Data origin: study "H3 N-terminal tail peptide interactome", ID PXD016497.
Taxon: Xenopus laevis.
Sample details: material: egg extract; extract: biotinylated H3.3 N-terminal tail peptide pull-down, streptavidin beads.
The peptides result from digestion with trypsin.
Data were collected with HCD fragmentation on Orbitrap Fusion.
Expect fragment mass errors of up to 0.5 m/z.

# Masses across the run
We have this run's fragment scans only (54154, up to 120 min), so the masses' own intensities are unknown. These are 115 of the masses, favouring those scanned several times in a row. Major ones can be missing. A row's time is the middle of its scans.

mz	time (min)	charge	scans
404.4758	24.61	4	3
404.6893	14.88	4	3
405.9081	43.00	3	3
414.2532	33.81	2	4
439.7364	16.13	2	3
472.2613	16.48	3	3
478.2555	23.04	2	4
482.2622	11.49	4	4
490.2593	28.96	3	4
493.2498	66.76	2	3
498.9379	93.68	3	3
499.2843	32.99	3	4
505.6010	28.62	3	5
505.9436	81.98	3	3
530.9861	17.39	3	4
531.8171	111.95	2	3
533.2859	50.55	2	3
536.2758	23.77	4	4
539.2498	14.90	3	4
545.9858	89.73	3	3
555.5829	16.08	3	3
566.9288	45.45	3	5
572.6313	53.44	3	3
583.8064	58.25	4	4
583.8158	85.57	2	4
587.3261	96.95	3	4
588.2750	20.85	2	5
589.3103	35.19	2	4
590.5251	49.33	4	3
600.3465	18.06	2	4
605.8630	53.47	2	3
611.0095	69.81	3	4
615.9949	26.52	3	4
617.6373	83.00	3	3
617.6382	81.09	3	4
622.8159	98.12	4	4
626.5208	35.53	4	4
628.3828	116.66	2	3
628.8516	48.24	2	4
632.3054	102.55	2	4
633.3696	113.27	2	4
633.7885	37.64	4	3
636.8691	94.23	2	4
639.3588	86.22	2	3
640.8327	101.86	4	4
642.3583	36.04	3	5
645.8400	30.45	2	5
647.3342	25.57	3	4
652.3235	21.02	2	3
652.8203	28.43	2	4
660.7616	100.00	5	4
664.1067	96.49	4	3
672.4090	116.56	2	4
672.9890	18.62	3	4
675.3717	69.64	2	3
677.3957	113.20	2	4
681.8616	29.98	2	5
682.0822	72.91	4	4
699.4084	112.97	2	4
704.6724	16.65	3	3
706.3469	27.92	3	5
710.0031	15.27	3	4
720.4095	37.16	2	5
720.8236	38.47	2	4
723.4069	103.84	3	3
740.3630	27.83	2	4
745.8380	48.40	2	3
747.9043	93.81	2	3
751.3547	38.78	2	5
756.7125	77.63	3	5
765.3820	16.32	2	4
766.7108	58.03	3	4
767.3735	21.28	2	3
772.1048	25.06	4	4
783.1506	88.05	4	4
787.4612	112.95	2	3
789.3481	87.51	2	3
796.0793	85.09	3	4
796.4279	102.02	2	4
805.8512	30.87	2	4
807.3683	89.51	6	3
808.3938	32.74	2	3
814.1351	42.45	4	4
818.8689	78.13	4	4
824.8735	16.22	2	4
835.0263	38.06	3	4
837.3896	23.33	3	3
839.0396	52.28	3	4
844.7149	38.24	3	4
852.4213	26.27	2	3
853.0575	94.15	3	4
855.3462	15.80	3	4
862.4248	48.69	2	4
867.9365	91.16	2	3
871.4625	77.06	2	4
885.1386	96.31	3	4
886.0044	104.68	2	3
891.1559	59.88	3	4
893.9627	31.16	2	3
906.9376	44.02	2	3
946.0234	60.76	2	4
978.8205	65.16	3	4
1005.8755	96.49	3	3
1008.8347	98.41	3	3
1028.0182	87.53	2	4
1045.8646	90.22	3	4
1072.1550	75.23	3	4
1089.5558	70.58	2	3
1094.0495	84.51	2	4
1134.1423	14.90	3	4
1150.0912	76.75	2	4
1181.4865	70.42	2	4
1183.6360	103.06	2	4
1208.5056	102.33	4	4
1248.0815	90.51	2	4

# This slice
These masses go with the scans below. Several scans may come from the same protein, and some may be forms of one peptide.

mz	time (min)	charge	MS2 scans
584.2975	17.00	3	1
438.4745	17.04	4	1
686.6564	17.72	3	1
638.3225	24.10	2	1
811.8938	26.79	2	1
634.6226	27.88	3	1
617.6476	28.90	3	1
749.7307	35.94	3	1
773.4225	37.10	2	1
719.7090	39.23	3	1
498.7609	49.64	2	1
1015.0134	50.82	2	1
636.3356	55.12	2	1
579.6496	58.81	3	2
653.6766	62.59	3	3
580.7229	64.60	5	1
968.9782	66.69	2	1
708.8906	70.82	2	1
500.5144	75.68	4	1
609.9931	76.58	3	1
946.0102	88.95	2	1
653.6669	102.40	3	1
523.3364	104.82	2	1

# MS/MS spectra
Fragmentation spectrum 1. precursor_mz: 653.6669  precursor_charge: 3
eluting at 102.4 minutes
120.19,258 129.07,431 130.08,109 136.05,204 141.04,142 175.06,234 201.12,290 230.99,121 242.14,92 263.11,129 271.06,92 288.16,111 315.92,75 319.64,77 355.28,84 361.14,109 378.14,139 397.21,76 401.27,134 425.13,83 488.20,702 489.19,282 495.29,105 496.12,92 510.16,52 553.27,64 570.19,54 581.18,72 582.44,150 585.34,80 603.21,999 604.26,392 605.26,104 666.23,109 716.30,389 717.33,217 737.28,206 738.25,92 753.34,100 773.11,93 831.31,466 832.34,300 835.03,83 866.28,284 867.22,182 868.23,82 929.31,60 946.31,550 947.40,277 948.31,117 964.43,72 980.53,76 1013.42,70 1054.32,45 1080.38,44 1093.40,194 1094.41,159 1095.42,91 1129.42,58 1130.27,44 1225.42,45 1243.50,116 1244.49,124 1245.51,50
Leading candidate: LKGFGYAEFDDLDSLLR (0.99)
Identified fragments: 603.21 [y5], 488.20 [y4], 946.31 [y8], 831.31 [y7], 604.26 [y5 M+1], 716.30 [y6], 832.34 [y7 M+1], 201.12 [y3++], 866.28 [b8], 489.19 [y4 M+1], 947.40 [y8 M+1], 175.06 [y1], 717.33 [y6 M+1], 737.28 [b7], 136.05 [Imm-Y], 1093.40 [y9], 867.22 [b8 M+1], 1094.41 [y9 M+1], 401.27 [y3], 1243.50 [b11], 288.16 [y2], 666.23 [b6], 271.06 [a3 or y2-NH3], 738.25 [b7 M+1], 242.14 [b2], 425.13 [b8-NH3++ or b8-H2O++], 1013.42 [b9], 929.31 [y8-NH3], 1225.42 [b11-H2O]

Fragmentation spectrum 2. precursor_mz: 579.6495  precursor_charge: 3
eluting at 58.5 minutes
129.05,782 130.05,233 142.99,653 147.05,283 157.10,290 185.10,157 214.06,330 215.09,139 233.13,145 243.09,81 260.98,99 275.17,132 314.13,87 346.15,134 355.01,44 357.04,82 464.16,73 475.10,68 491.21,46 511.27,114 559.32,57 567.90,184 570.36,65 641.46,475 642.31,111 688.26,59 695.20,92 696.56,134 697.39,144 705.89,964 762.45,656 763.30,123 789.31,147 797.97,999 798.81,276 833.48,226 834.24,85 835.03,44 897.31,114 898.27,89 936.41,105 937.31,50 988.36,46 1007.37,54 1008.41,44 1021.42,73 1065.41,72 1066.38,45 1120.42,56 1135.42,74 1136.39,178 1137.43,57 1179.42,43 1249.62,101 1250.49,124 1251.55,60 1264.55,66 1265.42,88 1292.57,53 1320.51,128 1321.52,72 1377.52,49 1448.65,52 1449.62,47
Leading candidate: AAALEFLNRFEEAKK (0.99)
Identified fragments: 797.97 [y13++], 705.89 [y11++], 129.05 [y1-H2O], 762.45 [y12++], 142.99 [b2], 641.46 [y10++], 214.06 [b3], 147.05 [y1], 833.48 [y14++], 567.90 [y9++], 696.56 [b12++], 346.15 [y3], 275.17 [y2], 511.27 [y8++], 1021.42 [y8], 475.10 [y4], 1264.55 [y10-NH3]

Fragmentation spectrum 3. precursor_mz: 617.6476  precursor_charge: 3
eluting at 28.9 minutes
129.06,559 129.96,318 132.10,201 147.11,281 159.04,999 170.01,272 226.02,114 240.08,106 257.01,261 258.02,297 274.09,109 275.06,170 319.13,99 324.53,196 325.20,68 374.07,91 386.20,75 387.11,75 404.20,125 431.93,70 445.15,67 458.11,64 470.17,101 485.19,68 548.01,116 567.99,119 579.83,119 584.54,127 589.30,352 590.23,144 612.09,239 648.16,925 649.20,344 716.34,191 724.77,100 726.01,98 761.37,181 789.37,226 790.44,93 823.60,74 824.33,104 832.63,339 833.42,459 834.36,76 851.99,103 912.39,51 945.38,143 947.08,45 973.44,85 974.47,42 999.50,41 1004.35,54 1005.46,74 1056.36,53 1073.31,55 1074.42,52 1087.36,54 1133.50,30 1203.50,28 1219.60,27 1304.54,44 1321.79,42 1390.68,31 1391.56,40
Leading candidate: WSEQTSKDKLPFEQK (0.99)
Identified fragments: 159.04 [Imm-W], 648.16 [y5], 129.06 [y1-H2O], 833.42 [y14++], 649.20 [y5 M+1], 258.02 [y2-NH3], 147.11 [y1], 789.37 [y13++ or b13++], 761.37 [y6], 275.06 [y2], 945.38 [b8-NH3], 404.20 [y3], 274.09 [b2], 824.33 [y14-NH3++ or y14-H2O++], 724.77 [y12++ or b12++], 386.20 [y3-H2O], 445.15 [y7++], 1004.35 [y8], 1203.50 [b10], 1219.60 [y10]

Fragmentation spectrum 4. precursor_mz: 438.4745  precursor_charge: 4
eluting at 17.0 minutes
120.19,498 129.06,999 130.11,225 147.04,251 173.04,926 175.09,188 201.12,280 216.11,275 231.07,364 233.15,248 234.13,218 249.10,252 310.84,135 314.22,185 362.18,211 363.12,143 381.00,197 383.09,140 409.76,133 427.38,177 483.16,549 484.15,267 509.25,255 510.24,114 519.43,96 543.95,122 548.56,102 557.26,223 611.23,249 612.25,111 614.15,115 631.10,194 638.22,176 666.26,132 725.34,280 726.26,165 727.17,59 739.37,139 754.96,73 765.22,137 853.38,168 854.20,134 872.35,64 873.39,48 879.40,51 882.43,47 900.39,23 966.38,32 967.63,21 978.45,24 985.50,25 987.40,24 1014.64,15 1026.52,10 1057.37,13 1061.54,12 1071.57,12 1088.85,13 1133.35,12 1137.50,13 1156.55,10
Leading candidate: KHPDTSVNFSEFSKK (0.99)
Identified fragments: 129.06 [y1-H2O], 173.04 [b3-H2O++], 120.19 [Imm-F], 725.34 [y6], 509.25 [y4], 249.10 [b2-NH3], 147.04 [y1], 557.26 [b10++], 362.18 [y3], 638.22 [y5], 726.26 [y6 M+1], 383.09 [b7++], 765.22 [b7], 666.26 [b6], 510.24 [y4 M+1], 872.35 [y7], 879.40 [b8], 1026.52 [b9]

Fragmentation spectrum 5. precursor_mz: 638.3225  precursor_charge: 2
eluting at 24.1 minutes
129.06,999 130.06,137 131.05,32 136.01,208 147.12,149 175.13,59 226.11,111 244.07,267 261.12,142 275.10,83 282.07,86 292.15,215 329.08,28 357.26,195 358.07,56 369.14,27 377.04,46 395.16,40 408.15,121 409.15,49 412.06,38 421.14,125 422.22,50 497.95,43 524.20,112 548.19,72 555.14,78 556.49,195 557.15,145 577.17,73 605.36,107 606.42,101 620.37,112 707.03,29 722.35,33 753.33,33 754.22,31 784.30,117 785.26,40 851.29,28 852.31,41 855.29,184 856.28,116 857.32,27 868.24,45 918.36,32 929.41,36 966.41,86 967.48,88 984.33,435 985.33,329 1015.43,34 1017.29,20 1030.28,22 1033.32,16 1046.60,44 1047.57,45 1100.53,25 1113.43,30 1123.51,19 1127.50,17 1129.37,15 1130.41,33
Leading candidate: YKEATQFFNK (0.99)
Identified fragments: 129.06 [y1-H2O], 984.33 [y8], 985.33 [y8 M+1], 244.07 [y2-NH3], 292.15 [b2], 855.29 [y7], 147.12 [y1], 261.12 [y2], 421.14 [b3], 408.15 [y3], 784.30 [y6], 856.28 [y7 M+1], 967.48 [y8-NH3], 966.41 [y8-H2O], 275.10 [b2-NH3], 555.14 [y4], 422.22 [b3 M+1], 868.24 [b7], 785.26 [y6 M+1], 1015.43 [b8], 851.29 [b7-NH3], 1129.37 [b9]

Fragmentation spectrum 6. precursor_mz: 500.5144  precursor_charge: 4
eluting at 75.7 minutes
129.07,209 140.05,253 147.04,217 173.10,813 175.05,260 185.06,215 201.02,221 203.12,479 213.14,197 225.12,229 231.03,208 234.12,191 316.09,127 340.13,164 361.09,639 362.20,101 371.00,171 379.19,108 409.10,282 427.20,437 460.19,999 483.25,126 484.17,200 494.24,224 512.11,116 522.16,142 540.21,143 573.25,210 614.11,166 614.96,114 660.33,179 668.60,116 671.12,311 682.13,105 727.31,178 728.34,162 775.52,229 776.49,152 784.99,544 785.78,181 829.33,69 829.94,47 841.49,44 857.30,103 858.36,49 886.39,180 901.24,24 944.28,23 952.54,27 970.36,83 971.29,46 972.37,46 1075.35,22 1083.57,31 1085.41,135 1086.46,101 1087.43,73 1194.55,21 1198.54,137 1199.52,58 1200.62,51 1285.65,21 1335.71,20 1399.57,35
Leading candidate: TESIDLLTRELEDIHSK (0.99)
Identified fragments: 784.99 [y13++], 203.12 [a2], 671.12 [y11++], 147.04 [y1], 129.07 [y1-H2O], 231.03 [b2], 484.17 [y4], 213.14 [b2-H2O], 234.12 [y2], 727.31 [y12++], 371.00 [y3], 614.11 [y10++], 970.36 [y8], 971.29 [y8 M+1], 952.54 [y8-H2O]

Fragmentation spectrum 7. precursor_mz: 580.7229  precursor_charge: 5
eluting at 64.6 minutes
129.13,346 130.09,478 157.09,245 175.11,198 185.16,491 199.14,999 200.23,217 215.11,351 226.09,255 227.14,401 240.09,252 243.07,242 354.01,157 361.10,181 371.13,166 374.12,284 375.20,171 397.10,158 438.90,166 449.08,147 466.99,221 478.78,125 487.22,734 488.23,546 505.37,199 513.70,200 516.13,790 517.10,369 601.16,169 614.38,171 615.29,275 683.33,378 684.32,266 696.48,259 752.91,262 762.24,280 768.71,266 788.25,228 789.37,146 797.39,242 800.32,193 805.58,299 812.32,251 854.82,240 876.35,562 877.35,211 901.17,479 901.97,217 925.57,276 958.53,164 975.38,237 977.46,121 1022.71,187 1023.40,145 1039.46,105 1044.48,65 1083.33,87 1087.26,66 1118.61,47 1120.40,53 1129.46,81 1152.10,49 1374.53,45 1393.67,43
Leading candidate: LILEQMQKDPQALSEHLKNPVIAQR (0.99)
Identified fragments: 199.14 [a2], 487.22 [y4], 901.17 [y16++], 227.14 [b2], 683.33 [y6], 374.12 [y3], 925.57 [y8], 768.71 [y20+++], 752.91 [y13++], 696.48 [y12++], 157.09 [y1-H2O], 797.39 [y7], 788.25 [y14++], 175.11 [y1], 1022.71 [y18++], 601.16 [y16+++], 958.53 [y17++], 1152.10 [y20++], 1393.67 [y24++]

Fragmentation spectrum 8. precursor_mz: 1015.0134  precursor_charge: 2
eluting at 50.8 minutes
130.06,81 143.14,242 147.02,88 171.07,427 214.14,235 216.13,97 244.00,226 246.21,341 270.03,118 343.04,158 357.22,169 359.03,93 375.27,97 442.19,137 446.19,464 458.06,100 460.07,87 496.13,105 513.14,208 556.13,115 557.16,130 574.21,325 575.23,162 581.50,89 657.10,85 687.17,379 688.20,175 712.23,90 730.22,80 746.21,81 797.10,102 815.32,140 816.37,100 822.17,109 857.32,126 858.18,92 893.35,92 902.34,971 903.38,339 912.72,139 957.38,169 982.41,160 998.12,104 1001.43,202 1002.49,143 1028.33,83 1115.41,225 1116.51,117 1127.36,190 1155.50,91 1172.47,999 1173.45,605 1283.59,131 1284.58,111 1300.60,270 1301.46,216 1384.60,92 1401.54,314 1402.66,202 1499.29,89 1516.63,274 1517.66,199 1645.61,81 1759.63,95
Leading candidate: AVVNEDTQGNVSQLQAEVK (0.99)
Identified fragments: 1172.47 [y11], 902.34 [y8], 1173.45 [y11 M+1], 446.19 [y4], 171.07 [b2], 687.17 [y6], 246.21 [y2], 903.38 [y8 M+1], 574.21 [y5], 1401.54 [y13], 1516.63 [y14], 1300.60 [y12], 143.14 [a2], 1115.41 [y10], 1301.46 [y12 M+1], 513.14 [b5], 1402.66 [y13 M+1], 1001.43 [y9], 1517.66 [y14 M+1], 1127.36 [b11], 688.20 [y6 M+1], 575.23 [y5 M+1], 1002.49 [y9 M+1], 815.32 [y7], 1283.59 [y12-NH3], 557.16 [y5-NH3], 857.32 [b8], 270.03 [b3], 1116.51 [y10 M+1], 556.13 [y5-H2O], 1284.58 [y12-NH3 M+1], 496.13 [b5-NH3], 1759.63 [y16], 1384.60 [y13-NH3], 1155.50 [y11-NH3], 712.23 [b7-NH3], 147.02 [y1], 1028.33 [b10], 1645.61 [y15], 130.06 [y1-NH3]

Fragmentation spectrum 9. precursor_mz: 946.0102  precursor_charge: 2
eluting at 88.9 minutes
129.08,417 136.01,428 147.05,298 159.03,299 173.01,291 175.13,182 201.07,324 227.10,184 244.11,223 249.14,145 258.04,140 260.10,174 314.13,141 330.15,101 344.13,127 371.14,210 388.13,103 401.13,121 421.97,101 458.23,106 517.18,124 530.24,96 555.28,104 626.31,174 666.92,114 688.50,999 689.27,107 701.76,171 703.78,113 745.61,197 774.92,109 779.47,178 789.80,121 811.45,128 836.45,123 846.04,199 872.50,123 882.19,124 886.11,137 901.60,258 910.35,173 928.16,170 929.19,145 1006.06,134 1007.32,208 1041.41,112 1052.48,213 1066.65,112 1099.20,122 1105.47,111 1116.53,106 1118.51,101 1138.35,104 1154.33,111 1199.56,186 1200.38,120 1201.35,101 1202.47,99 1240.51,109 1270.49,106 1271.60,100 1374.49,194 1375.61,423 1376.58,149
Leading candidate: SLLSDPSYRELIEQLK (0.99)
Identified fragments: 688.50 [y11++], 136.01 [Imm-Y], 1375.61 [y11], 129.08 [y1-H2O], 201.07 [b2], 147.05 [y1], 173.01 [a2], 371.14 [y3-NH3], 846.04 [y14++], 260.10 [y2], 1376.58 [y11 M+1], 314.13 [b3], 517.18 [y4], 872.50 [y7], 401.13 [b4], 388.13 [y3]

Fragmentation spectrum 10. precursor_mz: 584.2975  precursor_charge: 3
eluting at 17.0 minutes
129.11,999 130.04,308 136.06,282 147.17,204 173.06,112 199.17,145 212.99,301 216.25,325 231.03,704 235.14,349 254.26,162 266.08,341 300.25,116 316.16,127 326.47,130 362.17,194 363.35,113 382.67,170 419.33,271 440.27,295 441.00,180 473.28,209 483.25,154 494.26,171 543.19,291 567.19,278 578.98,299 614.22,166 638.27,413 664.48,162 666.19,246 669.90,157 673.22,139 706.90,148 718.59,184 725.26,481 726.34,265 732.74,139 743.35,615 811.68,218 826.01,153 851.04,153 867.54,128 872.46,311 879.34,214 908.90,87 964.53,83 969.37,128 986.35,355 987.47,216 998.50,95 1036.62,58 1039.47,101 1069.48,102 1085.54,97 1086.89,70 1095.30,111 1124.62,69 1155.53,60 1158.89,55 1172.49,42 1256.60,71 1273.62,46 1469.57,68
Same neutral mass as scan 4, at another charge and at about the same time. Recurring here: scan 4's b6, b8, y1, y3, y5, y6 and y7.
Leading candidate: KHPDTSVNFSEFSKK (0.99)
Identified fragments: 129.11 [y1-H2O], 743.35 [y13++], 725.26 [y6], 638.27 [y5], 986.35 [y8], 266.08 [b2], 872.46 [y7], 440.27 [b8++], 543.19 [y9++], 726.34 [y6 M+1], 666.19 [b6], 811.68 [y14++], 987.47 [y8 M+1], 879.34 [b8], 147.17 [y1], 362.17 [y3], 969.37 [y8-NH3], 1085.54 [y9], 1256.60 [y11-NH3], 1155.53 [y10-NH3], 1273.62 [y11], 1172.49 [y10]

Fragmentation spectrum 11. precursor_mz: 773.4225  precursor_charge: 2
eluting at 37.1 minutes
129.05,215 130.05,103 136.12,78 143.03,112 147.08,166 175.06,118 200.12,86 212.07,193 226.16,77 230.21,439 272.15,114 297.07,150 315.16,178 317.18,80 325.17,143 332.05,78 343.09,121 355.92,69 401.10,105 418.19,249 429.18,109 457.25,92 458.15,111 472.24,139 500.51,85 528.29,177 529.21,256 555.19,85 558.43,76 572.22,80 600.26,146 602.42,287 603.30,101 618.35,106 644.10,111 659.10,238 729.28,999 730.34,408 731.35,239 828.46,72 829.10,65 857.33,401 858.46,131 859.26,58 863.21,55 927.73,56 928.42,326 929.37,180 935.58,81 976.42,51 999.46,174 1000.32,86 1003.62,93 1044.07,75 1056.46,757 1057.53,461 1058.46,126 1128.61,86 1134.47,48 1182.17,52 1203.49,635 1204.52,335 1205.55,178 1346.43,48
Leading candidate: AASIFGAAKPVDTAAR (0.99)
Identified fragments: 729.28 [y7], 1056.46 [y11], 1203.49 [y12], 1057.53 [y11 M+1], 230.21 [b3], 730.34 [y7 M+1], 857.33 [y8], 1204.52 [y12 M+1], 928.42 [y9], 602.42 [y12++], 529.21 [b6-H2O], 418.19 [y4], 212.07 [b3-H2O], 929.37 [y9 M+1], 315.16 [a4], 999.46 [y10], 600.26 [b7-H2O], 325.17 [b4-H2O], 472.24 [b5-H2O], 858.46 [y8 M+1], 343.09 [b4], 175.06 [y1], 143.03 [b2], 429.18 [y8++], 618.35 [b7], 401.10 [y4-NH3], 1128.61 [b12], 1000.32 [y10 M+1], 317.18 [y3]

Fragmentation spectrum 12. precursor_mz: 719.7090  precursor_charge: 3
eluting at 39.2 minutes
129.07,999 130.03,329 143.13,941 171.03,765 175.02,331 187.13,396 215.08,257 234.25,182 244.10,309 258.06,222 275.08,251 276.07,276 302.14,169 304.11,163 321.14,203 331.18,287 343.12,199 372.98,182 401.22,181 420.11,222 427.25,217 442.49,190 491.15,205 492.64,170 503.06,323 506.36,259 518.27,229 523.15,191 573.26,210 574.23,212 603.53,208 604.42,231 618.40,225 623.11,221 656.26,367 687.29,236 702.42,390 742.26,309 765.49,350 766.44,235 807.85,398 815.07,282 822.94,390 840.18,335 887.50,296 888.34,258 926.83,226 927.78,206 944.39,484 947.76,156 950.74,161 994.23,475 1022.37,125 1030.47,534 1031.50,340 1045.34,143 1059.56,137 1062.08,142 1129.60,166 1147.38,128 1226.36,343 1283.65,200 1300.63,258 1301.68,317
Compared with scan 8, the neutral mass is about 128.09 Da heavier. Shared peaks include that scan's b2. Shifted by that mass: that scan's y1 to 275.08 (y2 here), y4 to 574.23 (y5 here), y5 to 702.42 (y6 here), y8 to 1030.47 (y9 here), y9 to 1129.60 (y10 here).
Leading candidate: AVVNEDTQGNVSQLQAEVKK (0.99)
Identified fragments: 129.07 [y1-H2O], 143.13 [a2], 171.03 [b2], 1030.47 [y9], 944.39 [y17++], 994.23 [y18++], 702.42 [y6], 822.94 [y15++], 765.49 [y14++], 1031.50 [y9 M+1], 503.06 [y4], 887.50 [y16++], 1300.63 [y12], 275.08 [y2], 258.06 [y2-NH3], 574.23 [y5], 1129.60 [y10]

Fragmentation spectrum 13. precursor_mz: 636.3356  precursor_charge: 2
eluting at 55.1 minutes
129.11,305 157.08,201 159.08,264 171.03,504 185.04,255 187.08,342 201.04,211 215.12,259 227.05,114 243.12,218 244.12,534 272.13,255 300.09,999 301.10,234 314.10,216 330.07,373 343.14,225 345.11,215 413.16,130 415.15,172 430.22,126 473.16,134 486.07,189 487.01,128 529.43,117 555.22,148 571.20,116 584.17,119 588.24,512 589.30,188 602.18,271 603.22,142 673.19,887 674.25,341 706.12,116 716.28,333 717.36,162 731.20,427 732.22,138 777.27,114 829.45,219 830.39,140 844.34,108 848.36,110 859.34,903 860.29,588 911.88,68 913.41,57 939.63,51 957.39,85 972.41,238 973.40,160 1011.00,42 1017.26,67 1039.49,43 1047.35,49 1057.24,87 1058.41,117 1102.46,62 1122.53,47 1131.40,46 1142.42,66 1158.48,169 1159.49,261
Leading candidate: LGELWAEQTPK (0.99)
Identified fragments: 300.09 [b3], 859.34 [y7], 673.19 [y6], 860.29 [y7 M+1], 244.12 [y2], 171.03 [b2], 674.25 [y6 M+1], 129.11 [y1-H2O], 602.18 [y5], 159.08 [Imm-W], 272.13 [a3], 972.41 [y8], 345.11 [y3], 1158.48 [y10], 973.40 [y8 M+1], 603.22 [y5 M+1], 473.16 [y4], 413.16 [b4], 430.22 [y7++], 227.05 [y2-NH3]

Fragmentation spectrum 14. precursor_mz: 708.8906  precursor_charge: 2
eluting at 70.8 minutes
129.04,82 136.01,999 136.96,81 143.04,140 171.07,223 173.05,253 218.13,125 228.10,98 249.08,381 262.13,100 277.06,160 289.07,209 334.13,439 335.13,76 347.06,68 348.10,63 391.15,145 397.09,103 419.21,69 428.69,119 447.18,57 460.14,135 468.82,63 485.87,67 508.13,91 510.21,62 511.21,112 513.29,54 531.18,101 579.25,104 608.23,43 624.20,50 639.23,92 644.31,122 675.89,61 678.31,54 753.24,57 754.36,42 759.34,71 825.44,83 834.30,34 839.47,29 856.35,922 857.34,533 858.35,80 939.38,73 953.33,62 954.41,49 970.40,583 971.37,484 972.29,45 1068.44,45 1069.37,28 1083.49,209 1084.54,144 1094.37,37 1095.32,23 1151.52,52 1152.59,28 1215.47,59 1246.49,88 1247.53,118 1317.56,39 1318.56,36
Leading candidate: VAYINPDLALEAK (0.99)
Identified fragments: 136.01 [Imm-Y], 856.35 [y8], 970.40 [y9], 857.34 [y8 M+1], 334.13 [b3], 171.07 [b2], 1083.49 [y10], 1084.54 [y10 M+1], 143.04 [a2], 460.14 [y4], 218.13 [y2], 644.31 [y6], 428.69 [y8++], 531.18 [y5], 1246.49 [y11], 129.04 [y1-H2O], 939.38 [b9-H2O], 759.34 [y7], 419.21 [a4], 347.06 [y3], 485.87 [y9++], 953.33 [y9-NH3], 447.18 [b4], 513.29 [y5-H2O], 1317.56 [y12], 1318.56 [y12 M+1], 839.47 [y8-NH3]

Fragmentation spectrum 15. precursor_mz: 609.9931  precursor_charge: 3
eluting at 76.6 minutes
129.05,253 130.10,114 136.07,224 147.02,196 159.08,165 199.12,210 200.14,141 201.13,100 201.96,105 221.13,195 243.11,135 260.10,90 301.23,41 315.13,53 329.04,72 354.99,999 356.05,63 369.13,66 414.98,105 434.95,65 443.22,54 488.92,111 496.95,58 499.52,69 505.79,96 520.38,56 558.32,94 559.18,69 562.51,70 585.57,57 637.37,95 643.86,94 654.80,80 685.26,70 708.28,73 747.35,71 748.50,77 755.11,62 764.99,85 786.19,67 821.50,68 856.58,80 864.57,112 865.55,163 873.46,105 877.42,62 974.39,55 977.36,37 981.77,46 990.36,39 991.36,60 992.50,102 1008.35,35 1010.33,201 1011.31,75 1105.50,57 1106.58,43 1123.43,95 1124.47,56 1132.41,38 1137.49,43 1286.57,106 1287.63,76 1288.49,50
Leading candidate: VSNLQYLHSYLSYIK (0.99)
Identified fragments: 129.05 [y1-H2O], 136.07 [Imm-Y], 1010.33 [y8], 147.02 [y1], 159.08 [a2], 243.11 [y2-NH3], 1286.57 [y10], 873.46 [y7], 505.79 [y8++], 1123.43 [y9], 643.86 [y10++], 260.10 [y2], 1287.63 [y10 M+1], 1011.31 [y8 M+1], 562.51 [y9++], 821.50 [y13++], 786.19 [y6], 1105.50 [y9-H2O], 1124.47 [y9 M+1], 1106.58 [y9-H2O M+1], 301.23 [b3]

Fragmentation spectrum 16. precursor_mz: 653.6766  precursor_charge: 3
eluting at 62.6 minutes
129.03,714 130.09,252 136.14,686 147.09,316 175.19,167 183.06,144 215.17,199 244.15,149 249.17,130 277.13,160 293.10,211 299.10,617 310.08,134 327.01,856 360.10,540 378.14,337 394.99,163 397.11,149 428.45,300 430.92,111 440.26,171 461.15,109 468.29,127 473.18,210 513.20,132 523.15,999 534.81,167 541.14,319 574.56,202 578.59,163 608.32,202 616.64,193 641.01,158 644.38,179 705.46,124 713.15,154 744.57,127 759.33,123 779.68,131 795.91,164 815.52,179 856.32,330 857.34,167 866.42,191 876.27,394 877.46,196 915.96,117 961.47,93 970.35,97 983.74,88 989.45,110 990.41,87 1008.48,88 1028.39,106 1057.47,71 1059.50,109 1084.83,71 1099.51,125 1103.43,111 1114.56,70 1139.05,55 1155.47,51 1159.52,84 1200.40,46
Against scan 14, this peptide measures about 542.24 Da heavier. Shared peaks include that scan's y6, y7, y8, y8++ and y9. Moved by the same mass: that scan's b2 to 713.15 (b6 here), b3 to 876.27 (b7 here), b4 to 989.45 (b8 here).
Leading candidate: EQERVAYINPDLALEAK (0.98)
Identified fragments: 129.03 [y1-H2O], 136.14 [Imm-Y], 876.27 [b7], 856.32 [y8], 147.09 [y1], 428.45 [y8++], 877.46 [b7 M+1], 644.38 [y6], 857.34 [y8 M+1], 713.15 [b6], 513.20 [y5-H2O], 759.33 [y7], 915.96 [y16++], 1103.43 [b9], 989.45 [b8], 970.35 [y9], 990.41 [b8 M+1], 1200.40 [b10]

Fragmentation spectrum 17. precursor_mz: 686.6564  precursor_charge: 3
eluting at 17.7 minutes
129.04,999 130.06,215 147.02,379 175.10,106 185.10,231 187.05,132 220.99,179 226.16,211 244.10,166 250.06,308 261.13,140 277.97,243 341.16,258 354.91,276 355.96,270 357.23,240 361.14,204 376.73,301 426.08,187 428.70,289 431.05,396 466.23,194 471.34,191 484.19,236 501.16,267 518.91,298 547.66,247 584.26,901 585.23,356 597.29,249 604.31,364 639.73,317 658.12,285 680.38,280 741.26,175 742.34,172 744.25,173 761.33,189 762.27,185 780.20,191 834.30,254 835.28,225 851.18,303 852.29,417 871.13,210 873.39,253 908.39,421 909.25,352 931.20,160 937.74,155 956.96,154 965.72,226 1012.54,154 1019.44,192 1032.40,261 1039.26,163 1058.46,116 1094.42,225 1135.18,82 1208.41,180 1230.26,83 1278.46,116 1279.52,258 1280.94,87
Leading candidate: [+42.0106]-AADRQPVAGMEENKENEK (0.98)
Identified fragments: 129.04 [y1-H2O], 584.26 [b5], 908.39 [b9], 147.02 [y1], 604.31 [y10++], 585.23 [b5 M+1], 639.73 [y11++], 851.18 [b8], 501.16 [y4-H2O], 1279.52 [b12-H2O], 341.16 [b6++], 834.30 [b8-NH3], 873.39 [y7-NH3], 185.10 [b2], 1019.44 [y8], 780.20 [b7], 761.33 [y6], 426.08 [b8++], 744.25 [y6-NH3], 1039.26 [b10], 937.74 [y16++], 1278.46 [y11]

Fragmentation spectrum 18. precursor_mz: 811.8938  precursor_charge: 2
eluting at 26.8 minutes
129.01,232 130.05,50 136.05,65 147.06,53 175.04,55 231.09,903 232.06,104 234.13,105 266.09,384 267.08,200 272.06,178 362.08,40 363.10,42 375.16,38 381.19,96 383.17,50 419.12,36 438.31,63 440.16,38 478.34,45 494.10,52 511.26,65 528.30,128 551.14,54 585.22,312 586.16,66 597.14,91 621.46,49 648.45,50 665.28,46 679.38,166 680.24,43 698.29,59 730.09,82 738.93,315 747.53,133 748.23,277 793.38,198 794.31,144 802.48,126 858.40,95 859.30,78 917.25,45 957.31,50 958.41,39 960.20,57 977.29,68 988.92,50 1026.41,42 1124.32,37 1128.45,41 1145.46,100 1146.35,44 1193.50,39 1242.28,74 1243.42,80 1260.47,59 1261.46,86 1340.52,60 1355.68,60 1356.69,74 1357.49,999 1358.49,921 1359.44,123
Compared with scan 4, the neutral mass is about 128.10 Da lighter. Shared peaks include scan 4's b7++ and y1. Moved by the same mass: that scan's y3 to 234.13 (y2 here), y4 to 381.19 (y3 here), y6 to 597.14 (y5 here).
Leading candidate: KHPDTSVNFSEFSK (0.99)
Identified fragments: 1357.49 [y12], 1358.49 [y12 M+1], 266.09 [b2], 738.93 [b13++ or y13-H2O++], 748.23 [b7-NH3 or y13++], 129.01 [y1-H2O], 679.38 [y12++], 234.13 [y2], 1145.46 [y10], 381.19 [y3], 858.40 [y7], 597.14 [y5], 1243.42 [y11-NH3], 1340.52 [y12-NH3], 1260.47 [y11], 551.14 [a5], 147.06 [y1], 957.31 [y8], 383.17 [b7++], 1146.35 [y10 M+1], 1128.45 [y10-NH3], 958.41 [y8 M+1], 440.16 [b8++]

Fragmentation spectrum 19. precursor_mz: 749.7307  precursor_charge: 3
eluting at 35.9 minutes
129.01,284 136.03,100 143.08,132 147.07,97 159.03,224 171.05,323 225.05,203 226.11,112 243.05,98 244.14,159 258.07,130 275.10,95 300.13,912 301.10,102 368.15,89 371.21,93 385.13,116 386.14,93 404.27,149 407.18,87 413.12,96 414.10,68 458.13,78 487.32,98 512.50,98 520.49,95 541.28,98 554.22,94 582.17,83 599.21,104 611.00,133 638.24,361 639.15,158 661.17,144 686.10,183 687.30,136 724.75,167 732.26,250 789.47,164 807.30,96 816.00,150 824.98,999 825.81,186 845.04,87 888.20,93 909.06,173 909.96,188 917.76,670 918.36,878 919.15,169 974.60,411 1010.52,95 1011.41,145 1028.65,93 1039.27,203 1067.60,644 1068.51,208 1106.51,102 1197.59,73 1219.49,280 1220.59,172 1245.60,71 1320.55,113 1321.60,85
Compared with scan 13, the neutral mass is about 975.51 Da heavier. Shared peaks include that scan's b2, b3 and b4. Moved by the same mass, divided by the ion's charge: scan 13's y2 to 1219.49 (y10 here), y3 to 1320.55 (y11 here), y7++ to 918.36 (y15++ here).
Leading candidate: LGELWAEQTPKDKLPHEQK (0.99)
Identified fragments: 824.98 [y14++], 300.13 [b3], 918.36 [y15++], 1067.60 [y18++], 974.60 [y16++], 638.24 [y5], 171.05 [b2], 129.01 [y1-H2O], 1219.49 [y10], 159.03 [Imm-W], 1039.27 [y17++], 1220.59 [y10 M+1], 724.75 [y12++], 789.47 [y13++], 639.15 [y5 M+1], 816.00 [y14-H2O++], 404.27 [y3], 661.17 [y11++], 143.08 [a2], 258.07 [y2-NH3], 1320.55 [y11], 599.21 [b5], 541.28 [y4], 147.07 [y1], 413.12 [b4], 275.10 [y2], 554.22 [b10-H2O++], 845.04 [b15-H2O++], 1321.60 [y11 M+1]

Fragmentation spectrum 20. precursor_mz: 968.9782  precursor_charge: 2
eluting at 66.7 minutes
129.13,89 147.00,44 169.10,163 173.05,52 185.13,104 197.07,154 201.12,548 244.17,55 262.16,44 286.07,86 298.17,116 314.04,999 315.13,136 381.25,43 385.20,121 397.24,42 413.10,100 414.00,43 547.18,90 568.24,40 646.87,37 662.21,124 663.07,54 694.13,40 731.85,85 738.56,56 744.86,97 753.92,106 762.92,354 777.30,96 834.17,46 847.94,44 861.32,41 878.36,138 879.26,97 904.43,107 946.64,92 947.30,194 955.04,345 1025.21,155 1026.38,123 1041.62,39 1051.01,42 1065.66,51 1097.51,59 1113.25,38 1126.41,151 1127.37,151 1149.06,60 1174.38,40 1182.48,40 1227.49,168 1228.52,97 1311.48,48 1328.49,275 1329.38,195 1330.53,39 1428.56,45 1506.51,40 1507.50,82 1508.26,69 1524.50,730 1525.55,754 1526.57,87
Leading candidate: AEIVPVTTTFTDDQGNTK (0.99)
Identified fragments: 314.04 [b3], 1525.55 [y14 M+1], 1524.50 [y14], 201.12 [b2], 762.92 [y14++], 1328.49 [y12], 1329.38 [y12 M+1], 1227.49 [y11], 1025.21 [y9], 1126.41 [y10], 878.36 [y8], 662.21 [y6], 1026.38 [y9 M+1], 385.20 [a4], 753.92 [y14-H2O++], 413.10 [b4], 879.26 [y8 M+1], 1228.52 [y11 M+1], 777.30 [y7], 547.18 [y5], 286.07 [a3], 1507.50 [y14-NH3], 663.07 [y6 M+1], 173.05 [a2], 1311.48 [y12-NH3], 147.00 [y1], 861.32 [y8-NH3], 1506.51 [y14-H2O]

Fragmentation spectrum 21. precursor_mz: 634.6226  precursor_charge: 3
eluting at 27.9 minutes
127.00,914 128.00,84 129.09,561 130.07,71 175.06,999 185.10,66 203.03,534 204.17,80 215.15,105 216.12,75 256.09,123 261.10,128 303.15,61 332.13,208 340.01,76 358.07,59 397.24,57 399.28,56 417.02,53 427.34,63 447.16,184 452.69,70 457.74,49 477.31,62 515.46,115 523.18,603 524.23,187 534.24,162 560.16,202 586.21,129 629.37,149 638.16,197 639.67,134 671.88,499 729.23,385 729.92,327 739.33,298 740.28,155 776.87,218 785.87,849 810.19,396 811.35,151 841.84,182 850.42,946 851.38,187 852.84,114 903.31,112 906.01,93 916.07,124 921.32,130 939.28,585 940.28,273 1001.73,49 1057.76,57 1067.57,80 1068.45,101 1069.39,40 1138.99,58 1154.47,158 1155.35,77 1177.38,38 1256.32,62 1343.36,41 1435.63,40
Leading candidate: AMELDSTSKEATDGYQR (0.99)
Identified fragments: 175.06 [y1], 850.42 [y15++], 785.87 [y14++], 523.18 [y4], 939.28 [y8], 203.03 [b2], 671.88 [y12++], 810.19 [y7], 729.23 [y13++], 739.33 [y6], 940.28 [y8 M+1], 776.87 [y14-H2O++], 332.13 [b3], 560.16 [b5], 638.16 [y5], 524.23 [y4 M+1], 841.84 [y15-NH3++ or y15-H2O++], 534.24 [y9++], 1154.47 [y10], 740.28 [y6 M+1], 811.35 [y7 M+1], 921.32 [y8-H2O], 916.07 [y16++], 1067.57 [y9], 1155.35 [y10 M+1], 185.10 [b2-H2O], 303.15 [y2]

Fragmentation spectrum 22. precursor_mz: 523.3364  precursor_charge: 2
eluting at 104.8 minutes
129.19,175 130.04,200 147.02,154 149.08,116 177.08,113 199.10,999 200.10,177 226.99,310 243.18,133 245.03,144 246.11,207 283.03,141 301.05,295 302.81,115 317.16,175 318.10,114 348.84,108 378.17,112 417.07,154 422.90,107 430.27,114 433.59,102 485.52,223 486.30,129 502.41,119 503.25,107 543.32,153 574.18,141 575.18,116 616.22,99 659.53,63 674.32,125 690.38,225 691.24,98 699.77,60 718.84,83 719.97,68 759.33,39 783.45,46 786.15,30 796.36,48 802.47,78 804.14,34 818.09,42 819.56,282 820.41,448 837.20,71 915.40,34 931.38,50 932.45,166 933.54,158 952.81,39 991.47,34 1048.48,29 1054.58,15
Leading candidate: LLEFLLAVK (0.99)
Identified fragments: 199.10 [a2], 226.99 [b2], 819.56 [y7], 690.38 [y6], 246.11 [y2], 130.04 [y1-NH3], 317.16 [y3], 932.45 [y8], 147.02 [y1], 543.32 [y5], 430.27 [y4], 503.25 [b4], 616.22 [b5], 691.24 [y6 M+1], 802.47 [y7-NH3], 783.45 [b7-NH3], 915.40 [y8-NH3]

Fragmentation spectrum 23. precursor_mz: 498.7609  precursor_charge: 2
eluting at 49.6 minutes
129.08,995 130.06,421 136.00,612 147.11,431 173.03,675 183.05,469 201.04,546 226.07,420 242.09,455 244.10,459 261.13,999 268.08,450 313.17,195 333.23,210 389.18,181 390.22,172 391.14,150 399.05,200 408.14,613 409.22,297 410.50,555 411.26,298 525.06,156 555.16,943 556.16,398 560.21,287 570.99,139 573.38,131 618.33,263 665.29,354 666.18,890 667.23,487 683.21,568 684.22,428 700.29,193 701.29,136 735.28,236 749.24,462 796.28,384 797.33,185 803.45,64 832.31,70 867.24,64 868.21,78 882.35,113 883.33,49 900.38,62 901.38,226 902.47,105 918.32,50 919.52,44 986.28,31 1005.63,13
Leading candidate: EAIQFFNK (0.99)
Identified fragments: 261.13 [y2], 129.08 [y1-H2O], 555.16 [y4], 173.03 [a2], 408.14 [y3], 683.21 [y5], 201.04 [b2], 183.05 [b2-H2O], 147.11 [y1], 556.16 [y4 M+1], 796.28 [y6], 399.05 [y6++], 797.33 [y6 M+1], 832.31 [b7-H2O], 867.24 [y7]

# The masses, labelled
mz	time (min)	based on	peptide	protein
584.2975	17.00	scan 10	KHPDTSVNFSEFSKK	High mobility group protein B2 (A0A974DX93)
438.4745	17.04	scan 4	KHPDTSVNFSEFSKK	High mobility group protein B2 (A0A974DX93)
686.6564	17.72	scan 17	[+42.0106]-AADRQPVAGMEENKENEK	srp68.S
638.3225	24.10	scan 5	YKEATQFFNK	a variant or close relative of stip1
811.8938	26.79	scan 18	KHPDTSVNFSEFSK	High mobility group protein B2 (A0A974DX93)
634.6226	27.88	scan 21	AMELDSTSKEATDGYQR	stip1
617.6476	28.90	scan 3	WSEQTSKDKLPFEQK	a variant or close relative of High mobility group protein B2 (A0A974DX93)
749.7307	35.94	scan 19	LGELWAEQTPKDKLPHEQK	High mobility group protein B2 (A0A974DX93)
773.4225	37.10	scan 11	AASIFGAAKPVDTAAR	eif4b.S
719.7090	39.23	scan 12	AVVNEDTQGNVSQLQAEVKK	kif15-a (or a close relative)
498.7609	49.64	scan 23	EAIQFFNK	stip1
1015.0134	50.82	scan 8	AVVNEDTQGNVSQLQAEVK	kif15-a (or a close relative)
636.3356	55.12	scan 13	LGELWAEQTPK	High mobility group protein B2 (A0A974DX93)
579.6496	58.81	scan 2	AAALEFLNRFEEAKK	stip1
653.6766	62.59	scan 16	EQERVAYINPDLALEAK	stip1
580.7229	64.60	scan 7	LILEQMQKDPQALSEHLKNPVIAQR	a variant or close relative of stip1
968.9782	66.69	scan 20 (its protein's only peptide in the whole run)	AEIVPVTTTFTDDQGNTK	acaa1.L (rests on one peptide)
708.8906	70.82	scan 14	VAYINPDLALEAK	stip1
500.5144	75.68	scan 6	TESIDLLTRELEDIHSK	kif15-a
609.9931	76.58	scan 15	VSNLQYLHSYLSYIK	srp68.S
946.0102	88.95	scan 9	SLLSDPSYRELIEQLK	a variant or close relative of stip1
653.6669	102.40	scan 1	LKGFGYAEFDDLDSLLR	eif4b.S
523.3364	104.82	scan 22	LLEFLLAVK	stip1

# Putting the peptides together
- Scans 1 and 11: 2 peptides of Eukaryotic translation initiation factor 4B (eif4b.S, A0A8J0ULY7). These scans cover residues 146-162 and 373-388 of its 615 residues.
- Scans 2, 5, 7, 9, 14, 16, 21, 22 and 23: 9 peptides of Stress-induced-phosphoprotein 1 (stip1, Q7ZWU1) or of its close relatives.
- Scans 3, 4, 10, 13, 18 and 19: 5 peptides of High mobility group protein B2 (XELAEV_18005411mg, A0A974DX93) or of its close relatives.
- Scans 6, 8 and 12: 3 peptides of Kinesin-like protein KIF15-A (kif15-a, Q91785). These scans cover residues 368-387 and 1011-1027 of its 1388 residues. 2 of the peptides could also come from a close relative.
- Scans 15 and 17: 2 peptides of Signal recognition particle subunit SRP68 (srp68.S, A0A974BTV9). These scans cover residues 2-19 and 346-360 of its 600 residues.